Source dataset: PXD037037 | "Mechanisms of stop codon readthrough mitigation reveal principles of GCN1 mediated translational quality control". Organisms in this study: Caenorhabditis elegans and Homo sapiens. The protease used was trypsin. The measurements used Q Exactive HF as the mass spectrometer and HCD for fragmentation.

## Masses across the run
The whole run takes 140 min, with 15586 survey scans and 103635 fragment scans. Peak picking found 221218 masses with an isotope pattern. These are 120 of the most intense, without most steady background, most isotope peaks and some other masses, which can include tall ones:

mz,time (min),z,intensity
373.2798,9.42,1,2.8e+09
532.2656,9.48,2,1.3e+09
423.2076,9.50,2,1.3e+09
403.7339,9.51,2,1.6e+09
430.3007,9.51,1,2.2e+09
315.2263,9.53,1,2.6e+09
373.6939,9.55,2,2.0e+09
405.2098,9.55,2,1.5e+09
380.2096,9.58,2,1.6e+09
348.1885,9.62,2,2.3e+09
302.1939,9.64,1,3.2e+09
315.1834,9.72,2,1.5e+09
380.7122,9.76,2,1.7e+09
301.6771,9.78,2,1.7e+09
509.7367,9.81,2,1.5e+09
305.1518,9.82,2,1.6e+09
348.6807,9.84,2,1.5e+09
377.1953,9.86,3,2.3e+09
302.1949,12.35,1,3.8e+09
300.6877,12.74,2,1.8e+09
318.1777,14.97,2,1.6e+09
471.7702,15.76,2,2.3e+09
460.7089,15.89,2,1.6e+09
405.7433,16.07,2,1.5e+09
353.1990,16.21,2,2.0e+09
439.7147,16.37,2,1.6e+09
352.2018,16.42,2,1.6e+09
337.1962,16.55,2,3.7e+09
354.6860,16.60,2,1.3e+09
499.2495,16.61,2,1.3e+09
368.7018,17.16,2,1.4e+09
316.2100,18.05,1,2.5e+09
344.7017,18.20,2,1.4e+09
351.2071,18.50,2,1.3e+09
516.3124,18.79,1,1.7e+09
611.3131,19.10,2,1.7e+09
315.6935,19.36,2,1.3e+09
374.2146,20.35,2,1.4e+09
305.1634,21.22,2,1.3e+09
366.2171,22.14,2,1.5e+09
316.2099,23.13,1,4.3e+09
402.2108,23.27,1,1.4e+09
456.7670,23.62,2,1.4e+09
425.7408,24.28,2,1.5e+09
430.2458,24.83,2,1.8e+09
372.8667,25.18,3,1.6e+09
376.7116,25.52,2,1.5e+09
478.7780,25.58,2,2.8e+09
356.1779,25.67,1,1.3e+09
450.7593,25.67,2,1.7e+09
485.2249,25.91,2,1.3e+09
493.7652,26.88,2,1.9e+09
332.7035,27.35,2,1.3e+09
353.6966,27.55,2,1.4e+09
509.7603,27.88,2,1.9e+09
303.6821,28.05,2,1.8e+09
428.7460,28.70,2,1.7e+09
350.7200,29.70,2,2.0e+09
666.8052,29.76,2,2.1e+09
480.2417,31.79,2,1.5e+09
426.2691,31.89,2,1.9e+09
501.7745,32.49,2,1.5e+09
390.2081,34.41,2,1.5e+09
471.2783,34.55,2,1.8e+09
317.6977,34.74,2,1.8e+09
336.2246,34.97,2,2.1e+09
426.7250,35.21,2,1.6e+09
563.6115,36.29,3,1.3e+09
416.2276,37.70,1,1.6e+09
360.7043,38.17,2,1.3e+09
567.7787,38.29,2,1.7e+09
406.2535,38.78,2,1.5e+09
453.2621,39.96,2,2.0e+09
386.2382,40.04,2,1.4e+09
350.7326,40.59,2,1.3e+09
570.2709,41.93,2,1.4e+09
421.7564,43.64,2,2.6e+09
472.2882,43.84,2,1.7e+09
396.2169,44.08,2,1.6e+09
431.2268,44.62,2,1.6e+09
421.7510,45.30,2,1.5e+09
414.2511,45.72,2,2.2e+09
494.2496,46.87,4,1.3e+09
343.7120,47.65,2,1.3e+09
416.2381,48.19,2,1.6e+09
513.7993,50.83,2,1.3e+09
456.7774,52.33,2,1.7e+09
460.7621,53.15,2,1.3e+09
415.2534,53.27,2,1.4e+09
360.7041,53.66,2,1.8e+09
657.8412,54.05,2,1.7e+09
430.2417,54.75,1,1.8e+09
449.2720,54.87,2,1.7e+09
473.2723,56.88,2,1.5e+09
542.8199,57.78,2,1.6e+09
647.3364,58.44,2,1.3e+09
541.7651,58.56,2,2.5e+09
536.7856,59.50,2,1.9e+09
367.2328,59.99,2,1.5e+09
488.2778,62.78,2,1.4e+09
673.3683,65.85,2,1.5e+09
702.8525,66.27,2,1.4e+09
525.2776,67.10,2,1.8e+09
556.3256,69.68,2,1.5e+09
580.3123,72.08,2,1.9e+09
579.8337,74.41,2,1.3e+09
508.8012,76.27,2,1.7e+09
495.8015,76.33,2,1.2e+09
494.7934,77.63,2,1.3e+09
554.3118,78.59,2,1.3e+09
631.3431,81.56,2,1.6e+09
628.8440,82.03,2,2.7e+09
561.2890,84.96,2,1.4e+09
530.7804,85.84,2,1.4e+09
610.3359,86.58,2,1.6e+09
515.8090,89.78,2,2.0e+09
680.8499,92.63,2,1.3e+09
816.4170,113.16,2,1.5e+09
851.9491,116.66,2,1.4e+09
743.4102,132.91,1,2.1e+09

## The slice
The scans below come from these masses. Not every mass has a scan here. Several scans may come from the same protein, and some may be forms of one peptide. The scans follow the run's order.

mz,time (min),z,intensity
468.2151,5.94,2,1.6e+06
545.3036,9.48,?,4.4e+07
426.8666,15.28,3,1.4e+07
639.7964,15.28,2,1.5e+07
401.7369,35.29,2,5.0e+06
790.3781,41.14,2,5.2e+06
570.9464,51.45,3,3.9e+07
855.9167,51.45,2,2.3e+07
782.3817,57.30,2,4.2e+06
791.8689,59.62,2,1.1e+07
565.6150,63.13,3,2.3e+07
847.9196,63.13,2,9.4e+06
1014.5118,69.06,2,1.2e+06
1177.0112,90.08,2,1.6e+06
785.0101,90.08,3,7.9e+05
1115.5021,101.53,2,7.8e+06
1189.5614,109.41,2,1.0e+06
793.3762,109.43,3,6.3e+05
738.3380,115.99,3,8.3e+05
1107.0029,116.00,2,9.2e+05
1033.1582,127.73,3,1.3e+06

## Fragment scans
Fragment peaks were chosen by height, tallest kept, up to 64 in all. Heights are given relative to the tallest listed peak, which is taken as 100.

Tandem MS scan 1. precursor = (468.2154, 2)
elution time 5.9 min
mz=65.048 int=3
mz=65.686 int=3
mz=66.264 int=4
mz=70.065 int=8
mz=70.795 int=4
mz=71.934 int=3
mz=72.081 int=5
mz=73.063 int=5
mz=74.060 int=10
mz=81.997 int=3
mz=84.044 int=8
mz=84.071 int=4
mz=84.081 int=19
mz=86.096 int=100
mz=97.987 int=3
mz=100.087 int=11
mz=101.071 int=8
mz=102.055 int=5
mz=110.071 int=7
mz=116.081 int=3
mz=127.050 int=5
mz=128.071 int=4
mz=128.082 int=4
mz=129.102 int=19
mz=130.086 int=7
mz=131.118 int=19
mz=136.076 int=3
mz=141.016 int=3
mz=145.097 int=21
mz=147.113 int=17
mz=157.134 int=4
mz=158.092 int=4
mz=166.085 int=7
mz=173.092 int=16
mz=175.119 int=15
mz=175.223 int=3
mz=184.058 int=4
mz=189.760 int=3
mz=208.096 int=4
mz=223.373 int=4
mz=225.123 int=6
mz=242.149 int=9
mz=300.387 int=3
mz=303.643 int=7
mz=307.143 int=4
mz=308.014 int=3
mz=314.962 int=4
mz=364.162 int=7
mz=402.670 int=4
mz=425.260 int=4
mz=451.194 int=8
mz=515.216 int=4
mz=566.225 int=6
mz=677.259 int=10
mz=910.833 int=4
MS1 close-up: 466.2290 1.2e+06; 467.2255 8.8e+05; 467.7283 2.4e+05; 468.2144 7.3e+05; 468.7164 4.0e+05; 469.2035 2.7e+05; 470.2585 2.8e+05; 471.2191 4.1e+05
Fragment assignments: 147.11 (y1), 307.14 (y2), 364.16 (y3), 451.19 (y4), 566.23 (y5), 242.15 (b2), 129.10 (y1-H2O), 130.09 (y1-NH3), 677.26 (y6-NH3), 402.67 (y7-H2O++), 225.12 (b2-NH3), 84.04 (immonium Q-NH3), 84.08 (immonium K-NH3), 86.10 (immonium L/I), 101.07 (immonium Q)
Proposed peptide: IQQDSGC(cam)K (confidence 0.99)
From: Far upstream element-binding protein 2 (KHSRP, Q92945, Homo sapiens)

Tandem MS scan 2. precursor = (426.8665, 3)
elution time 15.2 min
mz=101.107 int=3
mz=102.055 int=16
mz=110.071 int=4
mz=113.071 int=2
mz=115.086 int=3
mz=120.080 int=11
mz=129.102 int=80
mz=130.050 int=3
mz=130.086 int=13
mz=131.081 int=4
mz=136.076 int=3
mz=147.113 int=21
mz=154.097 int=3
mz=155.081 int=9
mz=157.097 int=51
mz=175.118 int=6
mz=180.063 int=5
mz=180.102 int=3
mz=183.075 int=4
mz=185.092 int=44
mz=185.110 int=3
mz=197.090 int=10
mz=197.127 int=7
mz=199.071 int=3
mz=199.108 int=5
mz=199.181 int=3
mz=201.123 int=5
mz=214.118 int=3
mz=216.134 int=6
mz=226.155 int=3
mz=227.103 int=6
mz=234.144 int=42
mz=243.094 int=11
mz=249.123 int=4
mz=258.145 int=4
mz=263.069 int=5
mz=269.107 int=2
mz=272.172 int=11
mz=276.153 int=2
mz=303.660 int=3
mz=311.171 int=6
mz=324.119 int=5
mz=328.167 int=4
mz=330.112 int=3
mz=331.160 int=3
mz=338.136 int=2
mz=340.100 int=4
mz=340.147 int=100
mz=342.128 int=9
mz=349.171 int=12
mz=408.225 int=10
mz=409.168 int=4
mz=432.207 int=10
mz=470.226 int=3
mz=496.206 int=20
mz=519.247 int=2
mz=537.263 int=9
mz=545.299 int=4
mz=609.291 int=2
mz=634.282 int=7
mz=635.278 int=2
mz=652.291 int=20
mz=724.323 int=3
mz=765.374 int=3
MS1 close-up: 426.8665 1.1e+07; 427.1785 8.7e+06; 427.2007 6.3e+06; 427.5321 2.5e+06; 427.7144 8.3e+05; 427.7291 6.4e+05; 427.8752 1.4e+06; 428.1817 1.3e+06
Fragment assignments: 147.11 (y1), 234.14 (y2), 349.17 (y3), 496.21 (y4), 609.29 (y5), 724.32 (y6), 129.10 (y1-H2O), 130.09 (y1-NH3), 216.13 (y2-H2O), 331.16 (y3-H2O), 432.21 (y4-CH4SO), 183.08 (b2-H2O), 311.17 (b3-H2O), 408.23 (b4-H2O), 537.26 (b5-H2O), 652.29 (b6-H2O), 765.37 (b7-H2O), 102.06 (a1), 324.12 (int PED-H2O), 342.13 (int PED), 470.23 (int KPED), 101.11 (immonium K)
Proposed peptide: EAKPEDLM(ox)DSK (confidence 0.95)
From: Vesicle-associated membrane protein-associated protein B/C (VAPB, O95292, Homo sapiens)

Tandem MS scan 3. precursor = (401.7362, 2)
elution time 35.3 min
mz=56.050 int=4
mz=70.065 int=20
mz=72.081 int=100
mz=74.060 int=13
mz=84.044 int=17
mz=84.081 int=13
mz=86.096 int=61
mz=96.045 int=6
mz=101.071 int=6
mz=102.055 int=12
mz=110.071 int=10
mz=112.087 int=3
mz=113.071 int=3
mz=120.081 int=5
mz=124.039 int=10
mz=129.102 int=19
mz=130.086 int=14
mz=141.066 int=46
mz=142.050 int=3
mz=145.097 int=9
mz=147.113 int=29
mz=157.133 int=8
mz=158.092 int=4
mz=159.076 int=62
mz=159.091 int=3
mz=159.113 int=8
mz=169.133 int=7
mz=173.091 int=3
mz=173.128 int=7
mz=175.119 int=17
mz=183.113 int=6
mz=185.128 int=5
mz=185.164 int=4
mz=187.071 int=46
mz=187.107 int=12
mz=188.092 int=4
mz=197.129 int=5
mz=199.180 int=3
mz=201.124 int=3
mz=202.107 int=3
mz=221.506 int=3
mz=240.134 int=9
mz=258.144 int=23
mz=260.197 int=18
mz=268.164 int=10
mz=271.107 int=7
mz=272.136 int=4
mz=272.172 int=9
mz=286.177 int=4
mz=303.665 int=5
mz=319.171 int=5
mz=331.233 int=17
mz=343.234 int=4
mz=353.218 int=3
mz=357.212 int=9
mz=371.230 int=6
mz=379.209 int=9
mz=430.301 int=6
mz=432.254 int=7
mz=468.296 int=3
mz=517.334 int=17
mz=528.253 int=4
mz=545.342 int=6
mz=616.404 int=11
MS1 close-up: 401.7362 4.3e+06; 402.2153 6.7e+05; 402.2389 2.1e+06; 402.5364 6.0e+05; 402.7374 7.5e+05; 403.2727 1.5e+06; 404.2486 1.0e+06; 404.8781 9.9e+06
Fragment assignments: 147.11 (y1), 260.20 (y2), 331.23 (y3), 430.30 (y4), 517.33 (y5), 616.40 (y6), 187.07 (b2), 129.10 (y1-H2O), 130.09 (y1-NH3), 159.08 (a2), 258.14 (a3), 157.13 (int AL-CO), 159.11 (int VS-CO), 185.13 (int AL), 187.11 (int VS), 268.16 (int VSV-H2O), 286.18 (int VSV), 357.21 (int VSVA), 371.23 (int SVAL), 72.08 (immonium V), 84.04 (immonium E-H2O), 84.08 (immonium K-NH3), 86.10 (immonium L/I), 102.06 (immonium E)
Proposed peptide: GEVSVALK (confidence 0.99)
From: Enhancer of mRNA-decapping protein 4 (EDC4, Q6P2E9, Homo sapiens)

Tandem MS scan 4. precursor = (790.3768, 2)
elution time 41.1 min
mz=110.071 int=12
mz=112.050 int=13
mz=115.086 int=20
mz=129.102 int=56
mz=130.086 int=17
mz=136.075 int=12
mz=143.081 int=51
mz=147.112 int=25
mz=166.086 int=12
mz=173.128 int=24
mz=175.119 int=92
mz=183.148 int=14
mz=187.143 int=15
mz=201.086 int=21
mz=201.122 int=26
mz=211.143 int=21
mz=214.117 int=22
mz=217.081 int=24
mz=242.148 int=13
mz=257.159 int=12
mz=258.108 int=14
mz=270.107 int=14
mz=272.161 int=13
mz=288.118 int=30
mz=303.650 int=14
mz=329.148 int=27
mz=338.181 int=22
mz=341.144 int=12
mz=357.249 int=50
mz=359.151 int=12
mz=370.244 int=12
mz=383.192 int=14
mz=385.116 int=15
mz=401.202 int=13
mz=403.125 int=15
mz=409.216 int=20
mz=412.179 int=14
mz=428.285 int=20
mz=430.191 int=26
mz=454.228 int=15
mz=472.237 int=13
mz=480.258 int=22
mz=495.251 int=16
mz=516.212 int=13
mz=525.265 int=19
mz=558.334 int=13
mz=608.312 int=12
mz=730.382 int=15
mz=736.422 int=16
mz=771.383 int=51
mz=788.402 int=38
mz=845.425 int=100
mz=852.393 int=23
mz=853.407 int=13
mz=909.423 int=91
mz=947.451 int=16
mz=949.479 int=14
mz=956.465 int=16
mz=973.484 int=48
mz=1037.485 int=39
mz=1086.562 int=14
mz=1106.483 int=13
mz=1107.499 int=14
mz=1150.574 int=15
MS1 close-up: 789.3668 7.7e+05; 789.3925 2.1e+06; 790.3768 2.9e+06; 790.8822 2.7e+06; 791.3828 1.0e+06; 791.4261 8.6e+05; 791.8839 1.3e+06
Fragment assignments: 175.12 (y1), 338.18 (y2), 409.22 (y3), 480.26 (y4), 608.31 (y5), 852.39 (y7), 909.42 (y8), 1037.49 (y9), 1150.57 (y10), 143.08 (b2), 214.12 (b3), 329.15 (b4), 430.19 (b5), 788.40 (y7-CH4SO), 845.43 (y8-CH4SO), 973.48 (y9-CH4SO), 1086.56 (y10-CH4SO), 412.18 (b5-H2O), 525.27 (b6-H2O), 115.09 (a2), 258.11 (int AAD), 270.11 (int ADT-H2O), 288.12 (int ADT), 401.20 (int ADTL), 136.08 (immonium Y)
Proposed peptide: AAADTLQGPM(ox)QAAYR (confidence 0.99)
From: Enhancer of mRNA-decapping protein 4 (EDC4, Q6P2E9, Homo sapiens)

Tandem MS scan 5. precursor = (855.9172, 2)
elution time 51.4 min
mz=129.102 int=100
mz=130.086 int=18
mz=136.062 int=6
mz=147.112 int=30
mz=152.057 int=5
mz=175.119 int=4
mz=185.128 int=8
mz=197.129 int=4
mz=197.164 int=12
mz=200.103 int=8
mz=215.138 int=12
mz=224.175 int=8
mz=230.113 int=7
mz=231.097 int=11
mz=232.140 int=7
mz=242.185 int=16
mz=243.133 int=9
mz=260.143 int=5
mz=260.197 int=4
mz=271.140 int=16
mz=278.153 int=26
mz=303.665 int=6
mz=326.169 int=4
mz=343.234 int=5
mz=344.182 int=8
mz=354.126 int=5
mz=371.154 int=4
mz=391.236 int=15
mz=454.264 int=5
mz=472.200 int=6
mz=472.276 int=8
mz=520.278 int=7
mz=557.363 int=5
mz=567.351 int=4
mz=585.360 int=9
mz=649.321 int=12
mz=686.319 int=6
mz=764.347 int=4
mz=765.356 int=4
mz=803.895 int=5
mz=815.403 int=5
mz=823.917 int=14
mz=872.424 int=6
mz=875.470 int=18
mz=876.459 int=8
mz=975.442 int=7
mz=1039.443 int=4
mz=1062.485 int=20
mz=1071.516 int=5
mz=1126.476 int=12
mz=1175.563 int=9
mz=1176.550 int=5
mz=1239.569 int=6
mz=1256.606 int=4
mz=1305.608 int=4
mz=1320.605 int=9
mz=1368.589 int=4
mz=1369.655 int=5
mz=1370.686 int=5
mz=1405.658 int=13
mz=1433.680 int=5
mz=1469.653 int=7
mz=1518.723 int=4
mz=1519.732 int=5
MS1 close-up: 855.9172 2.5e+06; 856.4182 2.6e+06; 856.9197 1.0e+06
Fragment assignments: 147.11 (y1), 278.15 (y2), 391.24 (y3), 520.28 (y4), 649.32 (y5), 764.35 (y6), 1039.44 (y8), 1126.48 (y9), 1239.57 (y10), 1368.59 (y11), 1469.65 (y12), 242.19 (b2), 343.23 (b3), 472.28 (b4), 585.36 (b5), 1320.61 (b11), 1433.68 (b12), 129.10 (y1-H2O), 130.09 (y1-NH3), 260.14 (y2-H2O), 975.44 (y8-CH4SO), 1175.56 (y10-CH4SO), 1405.66 (y12-CH4SO), 1518.72 (y13-CH4SO), 224.18 (b2-H2O), 454.26 (b4-H2O), 567.35 (b5-H2O), 1256.61 (b11-CH4SO), 557.36 (a5), 823.92 (prec-CH4SO++), 326.17 (int LTE-H2O), 344.18 (int LTE), 1519.73 (y13-CH4SO isotope)
Proposed peptide: KLTELSM(ox)QDEELMK (confidence 0.99)
From: Mitochondrial import inner membrane translocase subunit Tim10 (TIMM10, P62072, Homo sapiens)

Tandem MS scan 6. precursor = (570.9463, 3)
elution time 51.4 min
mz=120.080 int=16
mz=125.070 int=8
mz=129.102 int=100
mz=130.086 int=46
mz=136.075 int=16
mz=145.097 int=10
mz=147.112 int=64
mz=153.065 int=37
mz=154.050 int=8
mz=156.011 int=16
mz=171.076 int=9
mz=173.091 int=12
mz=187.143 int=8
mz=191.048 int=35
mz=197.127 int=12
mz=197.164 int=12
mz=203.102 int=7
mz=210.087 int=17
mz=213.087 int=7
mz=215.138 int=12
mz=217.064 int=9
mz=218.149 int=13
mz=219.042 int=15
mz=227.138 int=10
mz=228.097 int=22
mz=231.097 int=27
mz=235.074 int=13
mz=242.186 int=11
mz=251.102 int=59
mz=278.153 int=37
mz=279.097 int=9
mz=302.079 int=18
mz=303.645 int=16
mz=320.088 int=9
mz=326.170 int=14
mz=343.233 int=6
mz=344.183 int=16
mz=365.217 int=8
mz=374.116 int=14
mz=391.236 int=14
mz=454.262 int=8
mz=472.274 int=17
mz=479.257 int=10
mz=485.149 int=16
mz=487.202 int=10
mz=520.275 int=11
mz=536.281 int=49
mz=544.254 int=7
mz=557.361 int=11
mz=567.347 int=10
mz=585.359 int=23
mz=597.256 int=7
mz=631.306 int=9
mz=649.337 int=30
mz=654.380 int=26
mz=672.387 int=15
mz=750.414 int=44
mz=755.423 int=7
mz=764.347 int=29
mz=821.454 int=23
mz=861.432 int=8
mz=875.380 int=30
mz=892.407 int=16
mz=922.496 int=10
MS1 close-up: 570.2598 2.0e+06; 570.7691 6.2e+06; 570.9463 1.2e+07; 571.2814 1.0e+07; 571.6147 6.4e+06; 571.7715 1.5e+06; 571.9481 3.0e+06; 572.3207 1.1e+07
The same neutral mass as scan 5, at another charge and at about the same time. Recurring here: scan 5's b3, b4, b5, y1, y2, y3, y4 and y6.
Fragment assignments: 147.11 (y1), 278.15 (y2), 391.24 (y3), 520.28 (y4), 764.35 (y6), 892.41 (y7), 242.19 (b2), 343.23 (b3), 472.27 (b4), 585.36 (b5), 672.39 (b6), 129.10 (y1-H2O), 130.09 (y1-NH3), 631.31 (y5-H2O), 875.38 (y7-NH3), 454.26 (b4-H2O), 567.35 (b5-H2O), 654.38 (b6-H2O), 755.42 (b7-CH4SO), 557.36 (a5), 326.17 (int LTE-H2O), 344.18 (int LTE), 374.12 (int DEE), 487.20 (int DEEL)
Proposed peptide: KLTELSM(ox)QDEELMK (confidence 0.99)
From: Mitochondrial import inner membrane translocase subunit Tim10 (TIMM10, P62072, Homo sapiens)

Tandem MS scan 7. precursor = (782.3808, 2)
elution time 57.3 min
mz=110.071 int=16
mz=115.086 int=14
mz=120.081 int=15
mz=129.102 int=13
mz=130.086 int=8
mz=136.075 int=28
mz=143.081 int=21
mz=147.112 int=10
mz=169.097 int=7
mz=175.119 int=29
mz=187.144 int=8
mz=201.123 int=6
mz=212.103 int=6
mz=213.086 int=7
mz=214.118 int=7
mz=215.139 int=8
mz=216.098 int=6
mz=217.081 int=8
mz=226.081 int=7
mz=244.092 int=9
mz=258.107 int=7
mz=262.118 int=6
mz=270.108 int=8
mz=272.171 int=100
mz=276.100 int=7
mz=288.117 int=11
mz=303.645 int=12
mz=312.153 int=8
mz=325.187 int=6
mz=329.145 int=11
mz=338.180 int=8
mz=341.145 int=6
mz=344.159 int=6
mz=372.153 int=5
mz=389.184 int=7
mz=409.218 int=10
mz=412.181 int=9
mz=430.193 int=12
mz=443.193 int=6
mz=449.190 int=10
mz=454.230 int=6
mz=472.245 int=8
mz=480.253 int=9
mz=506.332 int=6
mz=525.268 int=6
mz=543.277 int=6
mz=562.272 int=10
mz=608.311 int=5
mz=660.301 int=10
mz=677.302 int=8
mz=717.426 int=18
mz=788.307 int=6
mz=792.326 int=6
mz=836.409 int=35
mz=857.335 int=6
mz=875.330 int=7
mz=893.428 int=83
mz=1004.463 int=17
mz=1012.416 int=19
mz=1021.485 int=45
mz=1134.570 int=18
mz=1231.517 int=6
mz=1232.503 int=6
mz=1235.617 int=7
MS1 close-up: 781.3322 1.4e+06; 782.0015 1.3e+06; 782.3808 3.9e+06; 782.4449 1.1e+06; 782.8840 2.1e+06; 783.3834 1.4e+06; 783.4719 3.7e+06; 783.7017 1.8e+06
Compared with scan 4, the neutral mass is about 15.99 Da lighter. Recurring here: that scan's b3, b4, b5, y1, y2, y3, y4 and y5. Moved by the same mass: scan 4's y7 to 836.41, y8 to 893.43, y9 to 1021.49, y10 to 1134.57.
Fragment assignments: 175.12 (y1), 338.18 (y2), 409.22 (y3), 480.25 (y4), 608.31 (y5), 836.41 (y7), 893.43 (y8), 1021.49 (y9), 1134.57 (y10), 1235.62 (y11), 143.08 (b2), 214.12 (b3), 329.15 (b4), 430.19 (b5), 543.28 (b6), 1004.46 (y9-NH3), 412.18 (b5-H2O), 525.27 (b6-H2O), 115.09 (a2), 187.14 (int TL-CO), 215.14 (int TL), 217.08 (int DT), 258.11 (int AAD), 270.11 (int ADT-H2O), 288.12 (int ADT), 136.08 (immonium Y)
Proposed peptide: AAADTLQGPMQAAYR (confidence 0.99)
From: Enhancer of mRNA-decapping protein 4 (EDC4, Q6P2E9, Homo sapiens)

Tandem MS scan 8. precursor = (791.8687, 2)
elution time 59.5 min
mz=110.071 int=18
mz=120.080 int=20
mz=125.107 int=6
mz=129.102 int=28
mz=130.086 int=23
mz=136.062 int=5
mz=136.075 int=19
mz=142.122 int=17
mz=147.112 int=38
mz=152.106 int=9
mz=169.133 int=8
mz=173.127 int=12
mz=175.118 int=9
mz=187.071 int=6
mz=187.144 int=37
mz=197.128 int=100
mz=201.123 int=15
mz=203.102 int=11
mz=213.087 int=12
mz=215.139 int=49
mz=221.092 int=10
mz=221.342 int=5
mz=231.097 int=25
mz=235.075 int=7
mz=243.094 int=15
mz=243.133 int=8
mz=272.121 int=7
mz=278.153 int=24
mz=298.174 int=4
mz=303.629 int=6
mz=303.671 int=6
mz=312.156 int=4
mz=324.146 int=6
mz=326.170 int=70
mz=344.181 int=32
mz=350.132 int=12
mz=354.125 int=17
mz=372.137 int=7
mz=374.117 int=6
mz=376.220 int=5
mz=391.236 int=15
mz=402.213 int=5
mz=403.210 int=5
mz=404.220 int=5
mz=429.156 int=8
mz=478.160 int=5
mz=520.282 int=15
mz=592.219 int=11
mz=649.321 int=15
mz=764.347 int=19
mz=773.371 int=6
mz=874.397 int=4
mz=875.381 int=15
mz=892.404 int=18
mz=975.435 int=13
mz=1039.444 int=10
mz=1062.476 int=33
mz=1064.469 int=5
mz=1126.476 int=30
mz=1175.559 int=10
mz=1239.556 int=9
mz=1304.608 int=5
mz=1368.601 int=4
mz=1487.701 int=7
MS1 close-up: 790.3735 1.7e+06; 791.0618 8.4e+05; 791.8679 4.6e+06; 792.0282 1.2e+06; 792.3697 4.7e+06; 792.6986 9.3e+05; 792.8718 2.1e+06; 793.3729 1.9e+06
Relative to scan 6, this peptide measures about 128.09 Da lighter. Shared peaks include that scan's y1, y2, y3, y4, y6 and y7. Shifted by that mass: that scan's b3 to 215.14 (b2 here), b4 to 344.18 (b3 here).
Fragment assignments: 147.11 (y1), 278.15 (y2), 391.24 (y3), 520.28 (y4), 649.32 (y5), 764.35 (y6), 892.40 (y7), 1039.44 (y8), 1126.48 (y9), 1239.56 (y10), 1368.60 (y11), 215.14 (b2), 344.18 (b3), 129.10 (y1-H2O), 130.09 (y1-NH3), 874.40 (y7-H2O), 875.38 (y7-NH3), 1062.48 (y9-CH4SO), 1175.56 (y10-CH4SO), 1304.61 (y11-CH4SO), 197.13 (b2-H2O), 326.17 (b3-H2O), 187.14 (a2), 173.13 (int LS-CO), 201.12 (int LS), 203.10 (int TE-CO), 213.09 (int TE-H2O), 231.10 (int TE), 235.08 (int SM(ox)), 243.13 (int EL), 374.12 (int DEE), 478.16 (int SM(ox)QD)
Proposed peptide: LTELSM(ox)QDEELMK (confidence 0.99)
From: Mitochondrial import inner membrane translocase subunit Tim10 (TIMM10, P62072, Homo sapiens)

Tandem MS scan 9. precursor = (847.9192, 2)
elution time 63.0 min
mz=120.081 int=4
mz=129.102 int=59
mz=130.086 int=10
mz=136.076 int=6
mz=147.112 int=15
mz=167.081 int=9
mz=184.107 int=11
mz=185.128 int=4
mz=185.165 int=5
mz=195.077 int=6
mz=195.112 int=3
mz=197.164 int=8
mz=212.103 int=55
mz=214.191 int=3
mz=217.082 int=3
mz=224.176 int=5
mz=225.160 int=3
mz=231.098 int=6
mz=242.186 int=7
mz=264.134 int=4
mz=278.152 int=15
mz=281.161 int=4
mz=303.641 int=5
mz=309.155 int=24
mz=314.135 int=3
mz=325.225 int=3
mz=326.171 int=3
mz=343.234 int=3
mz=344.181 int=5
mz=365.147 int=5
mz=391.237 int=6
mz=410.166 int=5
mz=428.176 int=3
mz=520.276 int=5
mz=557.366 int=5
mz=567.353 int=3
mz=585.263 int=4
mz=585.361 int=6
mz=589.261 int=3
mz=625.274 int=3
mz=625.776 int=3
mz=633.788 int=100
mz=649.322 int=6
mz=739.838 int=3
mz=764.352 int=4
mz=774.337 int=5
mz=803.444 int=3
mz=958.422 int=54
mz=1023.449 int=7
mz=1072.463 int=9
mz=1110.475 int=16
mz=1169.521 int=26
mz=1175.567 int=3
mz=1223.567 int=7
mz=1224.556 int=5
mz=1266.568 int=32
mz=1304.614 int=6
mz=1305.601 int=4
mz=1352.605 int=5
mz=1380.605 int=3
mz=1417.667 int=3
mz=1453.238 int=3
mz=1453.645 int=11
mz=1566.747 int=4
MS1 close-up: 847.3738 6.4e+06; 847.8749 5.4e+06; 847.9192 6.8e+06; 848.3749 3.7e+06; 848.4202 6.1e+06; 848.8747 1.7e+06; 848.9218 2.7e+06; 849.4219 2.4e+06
Relative to scan 6, this peptide measures about 15.99 Da lighter. Shared peaks include scan 6's b2, b3, b5, y1, y2, y3, y4 and y6.
Fragment assignments: 147.11 (y1), 278.15 (y2), 391.24 (y3), 520.28 (y4), 649.32 (y5), 764.35 (y6), 1023.45 (y8), 1110.48 (y9), 1223.57 (y10), 1352.61 (y11), 1453.65 (y12), 1566.75 (y13), 242.19 (b2), 343.23 (b3), 585.36 (b5), 803.44 (b7), 1175.57 (b10), 1304.61 (b11), 1417.67 (b12), 129.10 (y1-H2O), 130.09 (y1-NH3), 224.18 (b2-H2O), 225.16 (b2-NH3), 325.23 (b3-H2O), 567.35 (b5-H2O), 214.19 (a2), 557.37 (a5), 326.17 (int LTE-H2O), 344.18 (int LTE)
Proposed peptide: KLTELSMQDEELMK (confidence 0.99)
From: Mitochondrial import inner membrane translocase subunit Tim10 (TIMM10, P62072, Homo sapiens)

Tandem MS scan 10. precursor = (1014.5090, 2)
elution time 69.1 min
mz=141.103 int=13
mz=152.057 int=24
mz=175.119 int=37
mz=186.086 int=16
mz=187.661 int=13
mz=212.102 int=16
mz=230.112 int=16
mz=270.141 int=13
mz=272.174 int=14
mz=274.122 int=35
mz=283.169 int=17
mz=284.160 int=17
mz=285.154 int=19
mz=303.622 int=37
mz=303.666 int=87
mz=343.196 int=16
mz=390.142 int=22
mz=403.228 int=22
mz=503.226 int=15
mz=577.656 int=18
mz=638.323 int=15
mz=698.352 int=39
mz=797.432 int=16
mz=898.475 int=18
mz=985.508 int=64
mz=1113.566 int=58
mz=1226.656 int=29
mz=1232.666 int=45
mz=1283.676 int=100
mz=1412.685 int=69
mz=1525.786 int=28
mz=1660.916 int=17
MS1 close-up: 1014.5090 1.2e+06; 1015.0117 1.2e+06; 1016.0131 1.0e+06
Fragment assignments: 175.12 (y1), 403.23 (y3), 698.35 (y6), 797.43 (y7), 898.48 (y8), 985.51 (y9), 1113.57 (y10), 1226.66 (y11), 1283.68 (y12), 1412.69 (y13), 1525.79 (y14), 274.12 (b2), 503.23 (b4), 212.10 (int TQ-H2O), 230.11 (int TQ), 343.20 (int TQL), 390.14 (int C(cam)TQ)
Proposed peptide: LC(cam)TQLEGLQSTVTGHVER (confidence 0.99)
From: Enhancer of mRNA-decapping protein 4 (EDC4, Q6P2E9, Homo sapiens)

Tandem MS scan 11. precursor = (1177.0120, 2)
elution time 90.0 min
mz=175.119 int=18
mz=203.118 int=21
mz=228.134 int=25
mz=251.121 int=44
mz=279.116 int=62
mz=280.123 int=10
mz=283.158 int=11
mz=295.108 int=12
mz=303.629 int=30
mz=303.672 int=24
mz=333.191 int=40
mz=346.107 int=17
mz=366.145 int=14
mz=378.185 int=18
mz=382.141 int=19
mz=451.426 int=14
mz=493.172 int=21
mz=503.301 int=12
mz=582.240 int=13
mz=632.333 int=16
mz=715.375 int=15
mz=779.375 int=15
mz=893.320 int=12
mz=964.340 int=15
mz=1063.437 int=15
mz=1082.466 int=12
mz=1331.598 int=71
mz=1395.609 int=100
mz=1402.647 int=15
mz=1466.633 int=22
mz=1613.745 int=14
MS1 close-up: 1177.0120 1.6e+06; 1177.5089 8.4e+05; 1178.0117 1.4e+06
Fragment assignments: 333.19 (y2), 503.30 (y4), 632.33 (y5), 779.38 (y6), 1082.47 (y9), 1395.61 (y12), 1466.63 (y13), 1613.75 (y14), 279.12 (b2), 378.19 (b3), 715.38 (y6-CH4SO), 1402.65 (y13-CH4SO), 251.12 (a2), 228.13 (int VQ), 295.11 (int M(ox)F), 366.15 (int M(ox)FA), 382.14 (int SM(ox)F)
Proposed peptide: FMVQSM(ox)FAPTDTSDM(ox)EAVWK (confidence 0.99)
From: Vesicle-associated membrane protein-associated protein B/C (VAPB, O95292, Homo sapiens)

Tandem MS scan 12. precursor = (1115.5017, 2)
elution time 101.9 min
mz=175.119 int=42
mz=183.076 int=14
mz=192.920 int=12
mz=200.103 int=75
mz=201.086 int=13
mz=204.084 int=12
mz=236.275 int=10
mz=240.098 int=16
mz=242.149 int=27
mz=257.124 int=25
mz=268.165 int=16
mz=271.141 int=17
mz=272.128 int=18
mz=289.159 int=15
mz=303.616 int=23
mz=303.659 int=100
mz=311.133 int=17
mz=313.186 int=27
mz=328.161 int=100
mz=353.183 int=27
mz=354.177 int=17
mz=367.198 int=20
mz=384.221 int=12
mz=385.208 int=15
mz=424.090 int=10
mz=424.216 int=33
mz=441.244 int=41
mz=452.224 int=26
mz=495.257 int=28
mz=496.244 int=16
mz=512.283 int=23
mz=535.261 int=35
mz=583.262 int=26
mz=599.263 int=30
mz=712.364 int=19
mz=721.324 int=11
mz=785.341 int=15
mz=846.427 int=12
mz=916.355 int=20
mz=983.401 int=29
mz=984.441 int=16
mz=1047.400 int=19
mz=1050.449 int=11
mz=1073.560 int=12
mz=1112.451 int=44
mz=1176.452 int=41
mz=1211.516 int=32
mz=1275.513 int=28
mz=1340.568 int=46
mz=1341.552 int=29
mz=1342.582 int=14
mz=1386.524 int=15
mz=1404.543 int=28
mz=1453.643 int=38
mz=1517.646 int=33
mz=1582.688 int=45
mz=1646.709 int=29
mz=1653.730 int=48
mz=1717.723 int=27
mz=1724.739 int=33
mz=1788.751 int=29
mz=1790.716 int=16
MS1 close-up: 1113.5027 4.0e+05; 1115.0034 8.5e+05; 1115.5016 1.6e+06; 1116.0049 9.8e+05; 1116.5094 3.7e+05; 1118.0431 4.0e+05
Fragment assignments: 175.12 (y1), 289.16 (y2), 452.22 (y3), 583.26 (y4), 916.36 (y7), 1047.40 (y8), 1176.45 (y9), 1275.51 (y10), 1404.54 (y11), 1517.65 (y12), 1717.72 (y14), 1788.75 (y15), 200.10 (b2), 328.16 (b3), 441.24 (b4), 512.28 (b5), 712.36 (b7), 1646.71 (b15), 983.40 (y8-CH4SO), 1112.45 (y9-CH4SO), 1211.52 (y10-CH4SO), 1386.52 (y11-H2O), 1453.64 (y12-CH4SO), 1582.69 (y13-CH4SO), 1653.73 (y14-CH4SO), 183.08 (b2-NH3), 311.13 (b3-NH3), 424.22 (b4-NH3), 495.26 (b5-NH3), 201.09 (int AE), 242.15 (int QL), 257.12 (int QQ), 313.19 (int QLA), 384.22 (int QLAA), 385.21 (int LAAE)
Proposed peptide: AQQLAAELEVEMM(ox)ADMYNR at M+1 (confidence 0.75); or AQQLAAELEVEMMADM(ox)YNR at M+1 (confidence 0.20)
The doubt is over which residue is modified.
From: Mitochondrial import inner membrane translocase subunit Tim10 (TIMM10, P62072, Homo sapiens)

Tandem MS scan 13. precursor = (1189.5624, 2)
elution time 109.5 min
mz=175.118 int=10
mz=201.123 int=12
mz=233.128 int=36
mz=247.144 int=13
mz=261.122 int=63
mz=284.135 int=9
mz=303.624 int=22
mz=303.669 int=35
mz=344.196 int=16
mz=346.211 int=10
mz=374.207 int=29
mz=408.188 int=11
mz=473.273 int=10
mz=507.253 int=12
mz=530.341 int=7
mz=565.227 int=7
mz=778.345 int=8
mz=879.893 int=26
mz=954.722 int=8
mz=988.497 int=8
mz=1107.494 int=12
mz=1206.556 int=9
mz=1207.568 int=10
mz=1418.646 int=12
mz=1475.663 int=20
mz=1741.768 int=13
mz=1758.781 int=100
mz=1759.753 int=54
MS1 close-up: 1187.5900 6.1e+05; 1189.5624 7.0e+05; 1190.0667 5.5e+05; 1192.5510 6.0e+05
Fragment assignments: 175.12 (y1), 778.35 (y6), 1107.49 (y9), 1206.56 (y10), 1418.65 (y12), 1475.66 (y13), 1758.78 (y15), 879.89 (y15++), 247.14 (b2), 344.20 (b3), 507.25 (b4), 1741.77 (y15-NH3), 201.12 (int TV), 233.13 (int PY-CO), 261.12 (int PY), 374.21 (int PYI), 408.19 (int FPY), 1207.57 (y10 isotope)
Proposed peptide: VFPYIPWGPDVNNTVC(cam)TNER (confidence 0.99)
From: Mitochondrial Rho GTPase 1 (RHOT1, Q8IXI2, Homo sapiens)

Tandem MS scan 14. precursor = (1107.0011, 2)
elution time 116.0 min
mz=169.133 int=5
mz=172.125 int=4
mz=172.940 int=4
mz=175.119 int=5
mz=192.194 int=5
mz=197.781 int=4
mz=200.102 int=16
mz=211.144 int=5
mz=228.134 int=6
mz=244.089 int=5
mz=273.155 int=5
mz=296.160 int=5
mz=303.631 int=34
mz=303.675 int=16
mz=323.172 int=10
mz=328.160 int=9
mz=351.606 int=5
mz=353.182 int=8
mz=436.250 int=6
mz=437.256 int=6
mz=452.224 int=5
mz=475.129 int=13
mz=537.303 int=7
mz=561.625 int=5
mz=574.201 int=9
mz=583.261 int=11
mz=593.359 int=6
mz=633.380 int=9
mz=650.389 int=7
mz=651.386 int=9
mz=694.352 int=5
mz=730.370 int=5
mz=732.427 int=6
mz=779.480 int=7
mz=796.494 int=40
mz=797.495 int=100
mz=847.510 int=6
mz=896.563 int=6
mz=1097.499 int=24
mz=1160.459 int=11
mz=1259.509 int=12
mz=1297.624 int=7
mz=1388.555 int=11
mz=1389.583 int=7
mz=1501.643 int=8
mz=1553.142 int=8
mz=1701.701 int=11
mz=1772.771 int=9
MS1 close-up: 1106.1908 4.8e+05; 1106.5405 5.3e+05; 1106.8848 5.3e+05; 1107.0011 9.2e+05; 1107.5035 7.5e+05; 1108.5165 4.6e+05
Fragment assignments: 175.12 (y1), 452.22 (y3), 583.26 (y4), 1160.46 (y9), 1259.51 (y10), 1388.56 (y11), 1501.64 (y12), 1701.70 (y14), 1772.77 (y15), 200.10 (b2), 328.16 (b3), 694.35 (b7-H2O)
Proposed peptide: AQQLAAELEVEMMADMYNR (confidence 0.99)
From: Mitochondrial import inner membrane translocase subunit Tim10 (TIMM10, P62072, Homo sapiens)

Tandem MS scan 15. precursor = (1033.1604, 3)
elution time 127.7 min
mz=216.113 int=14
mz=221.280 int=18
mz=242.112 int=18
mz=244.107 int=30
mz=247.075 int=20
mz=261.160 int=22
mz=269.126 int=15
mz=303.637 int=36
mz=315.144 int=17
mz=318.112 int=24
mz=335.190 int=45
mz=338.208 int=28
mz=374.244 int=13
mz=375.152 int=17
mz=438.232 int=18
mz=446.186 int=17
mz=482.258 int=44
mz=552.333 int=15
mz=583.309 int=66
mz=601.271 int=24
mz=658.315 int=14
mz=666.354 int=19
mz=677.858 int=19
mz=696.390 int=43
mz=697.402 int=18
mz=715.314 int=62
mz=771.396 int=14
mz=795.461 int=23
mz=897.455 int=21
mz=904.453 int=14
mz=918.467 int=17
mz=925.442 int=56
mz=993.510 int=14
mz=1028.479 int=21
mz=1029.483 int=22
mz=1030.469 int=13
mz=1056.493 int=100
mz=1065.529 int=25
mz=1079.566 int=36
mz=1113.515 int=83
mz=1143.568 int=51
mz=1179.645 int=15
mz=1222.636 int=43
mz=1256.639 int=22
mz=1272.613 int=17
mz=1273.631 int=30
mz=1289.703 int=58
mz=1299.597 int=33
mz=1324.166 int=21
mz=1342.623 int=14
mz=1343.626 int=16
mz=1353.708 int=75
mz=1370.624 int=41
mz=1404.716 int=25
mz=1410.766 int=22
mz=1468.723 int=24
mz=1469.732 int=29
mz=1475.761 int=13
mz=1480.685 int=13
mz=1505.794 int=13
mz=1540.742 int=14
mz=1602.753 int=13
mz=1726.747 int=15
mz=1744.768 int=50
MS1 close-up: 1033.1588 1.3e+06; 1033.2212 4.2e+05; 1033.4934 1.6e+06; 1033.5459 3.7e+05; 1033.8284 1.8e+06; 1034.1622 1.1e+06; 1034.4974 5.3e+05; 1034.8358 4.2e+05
Fragment assignments: 335.19 (y3), 482.26 (y4), 583.31 (y5), 696.39 (y6), 795.46 (y7), 1143.57 (y10), 1256.64 (y11), 1353.71 (y12), 1468.72 (y13), 601.27 (b4), 715.31 (b5), 925.44 (b7), 1056.49 (b8), 1113.52 (b9), 1299.60 (b10), 1370.62 (b11), 1744.77 (b15), 1079.57 (y10-CH4SO), 1289.70 (y12-CH4SO), 1475.76 (y14-CH4SO), 269.13 (b2-NH3), 1726.75 (b15-H2O), 897.46 (a7), 1342.62 (a11), 216.11 (int GW-CO), 244.11 (int GW), 315.14 (int GWA), 375.15 (int STAD), 446.19 (int MGWA), 1343.63 (a11 isotope), 1469.73 (y13 isotope)
Proposed peptide: ERWENPLMGWASTADPLSNM(ox)VLTFSTK (confidence 0.99)
From: NADH dehydrogenase [ubiquinone] iron-sulfur protein 4, mitochondrial (NDUFS4, O43181, Homo sapiens)

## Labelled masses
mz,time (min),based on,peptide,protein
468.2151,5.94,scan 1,IQQDSGC(cam)K,KHSRP
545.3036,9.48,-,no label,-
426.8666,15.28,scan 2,EAKPEDLM(ox)DSK,VAPB
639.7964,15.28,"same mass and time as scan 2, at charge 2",EAKPEDLM(ox)DSK,VAPB
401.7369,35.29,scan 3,GEVSVALK,EDC4
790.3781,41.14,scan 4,AAADTLQGPM(ox)QAAYR,EDC4
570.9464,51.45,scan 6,KLTELSM(ox)QDEELMK,TIMM10
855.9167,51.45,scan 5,KLTELSM(ox)QDEELMK,TIMM10
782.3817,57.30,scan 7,AAADTLQGPMQAAYR,EDC4
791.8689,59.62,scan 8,LTELSM(ox)QDEELMK,TIMM10
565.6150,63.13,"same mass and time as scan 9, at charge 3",KLTELSMQDEELMK,TIMM10
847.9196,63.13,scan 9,KLTELSMQDEELMK,TIMM10
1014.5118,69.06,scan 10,LC(cam)TQLEGLQSTVTGHVER,EDC4
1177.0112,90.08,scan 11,FMVQSM(ox)FAPTDTSDM(ox)EAVWK,VAPB
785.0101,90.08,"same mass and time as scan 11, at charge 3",FMVQSM(ox)FAPTDTSDM(ox)EAVWK,VAPB
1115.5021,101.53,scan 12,AQQLAAELEVEMM(ox)ADMYNR at M+1 (site uncertain),TIMM10
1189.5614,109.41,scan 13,VFPYIPWGPDVNNTVC(cam)TNER,RHOT1
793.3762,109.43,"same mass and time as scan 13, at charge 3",VFPYIPWGPDVNNTVC(cam)TNER,RHOT1
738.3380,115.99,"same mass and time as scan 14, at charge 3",AQQLAAELEVEMMADMYNR,TIMM10
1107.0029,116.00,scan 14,AQQLAAELEVEMMADMYNR,TIMM10
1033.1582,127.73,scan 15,ERWENPLMGWASTADPLSNM(ox)VLTFSTK,NDUFS4

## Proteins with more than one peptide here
- Scans 2 and 11: 2 peptides of Vesicle-associated membrane protein-associated protein B/C (VAPB, O95292, Homo sapiens). These scans cover residues 88-118 of its 243 residues.
- Scans 3, 4, 7 and 10: 3 peptides of Enhancer of mRNA-decapping protein 4 (EDC4, Q6P2E9, Homo sapiens). These scans cover residues 975-992, 1101-1115 and 1225-1232 of its 1401 residues.
- Scans 5, 6, 8, 9, 12 and 14: 3 peptides of Mitochondrial import inner membrane translocase subunit Tim10 (TIMM10, P62072, Homo sapiens). These scans cover residues 6-24 and 68-81 of its 90 residues.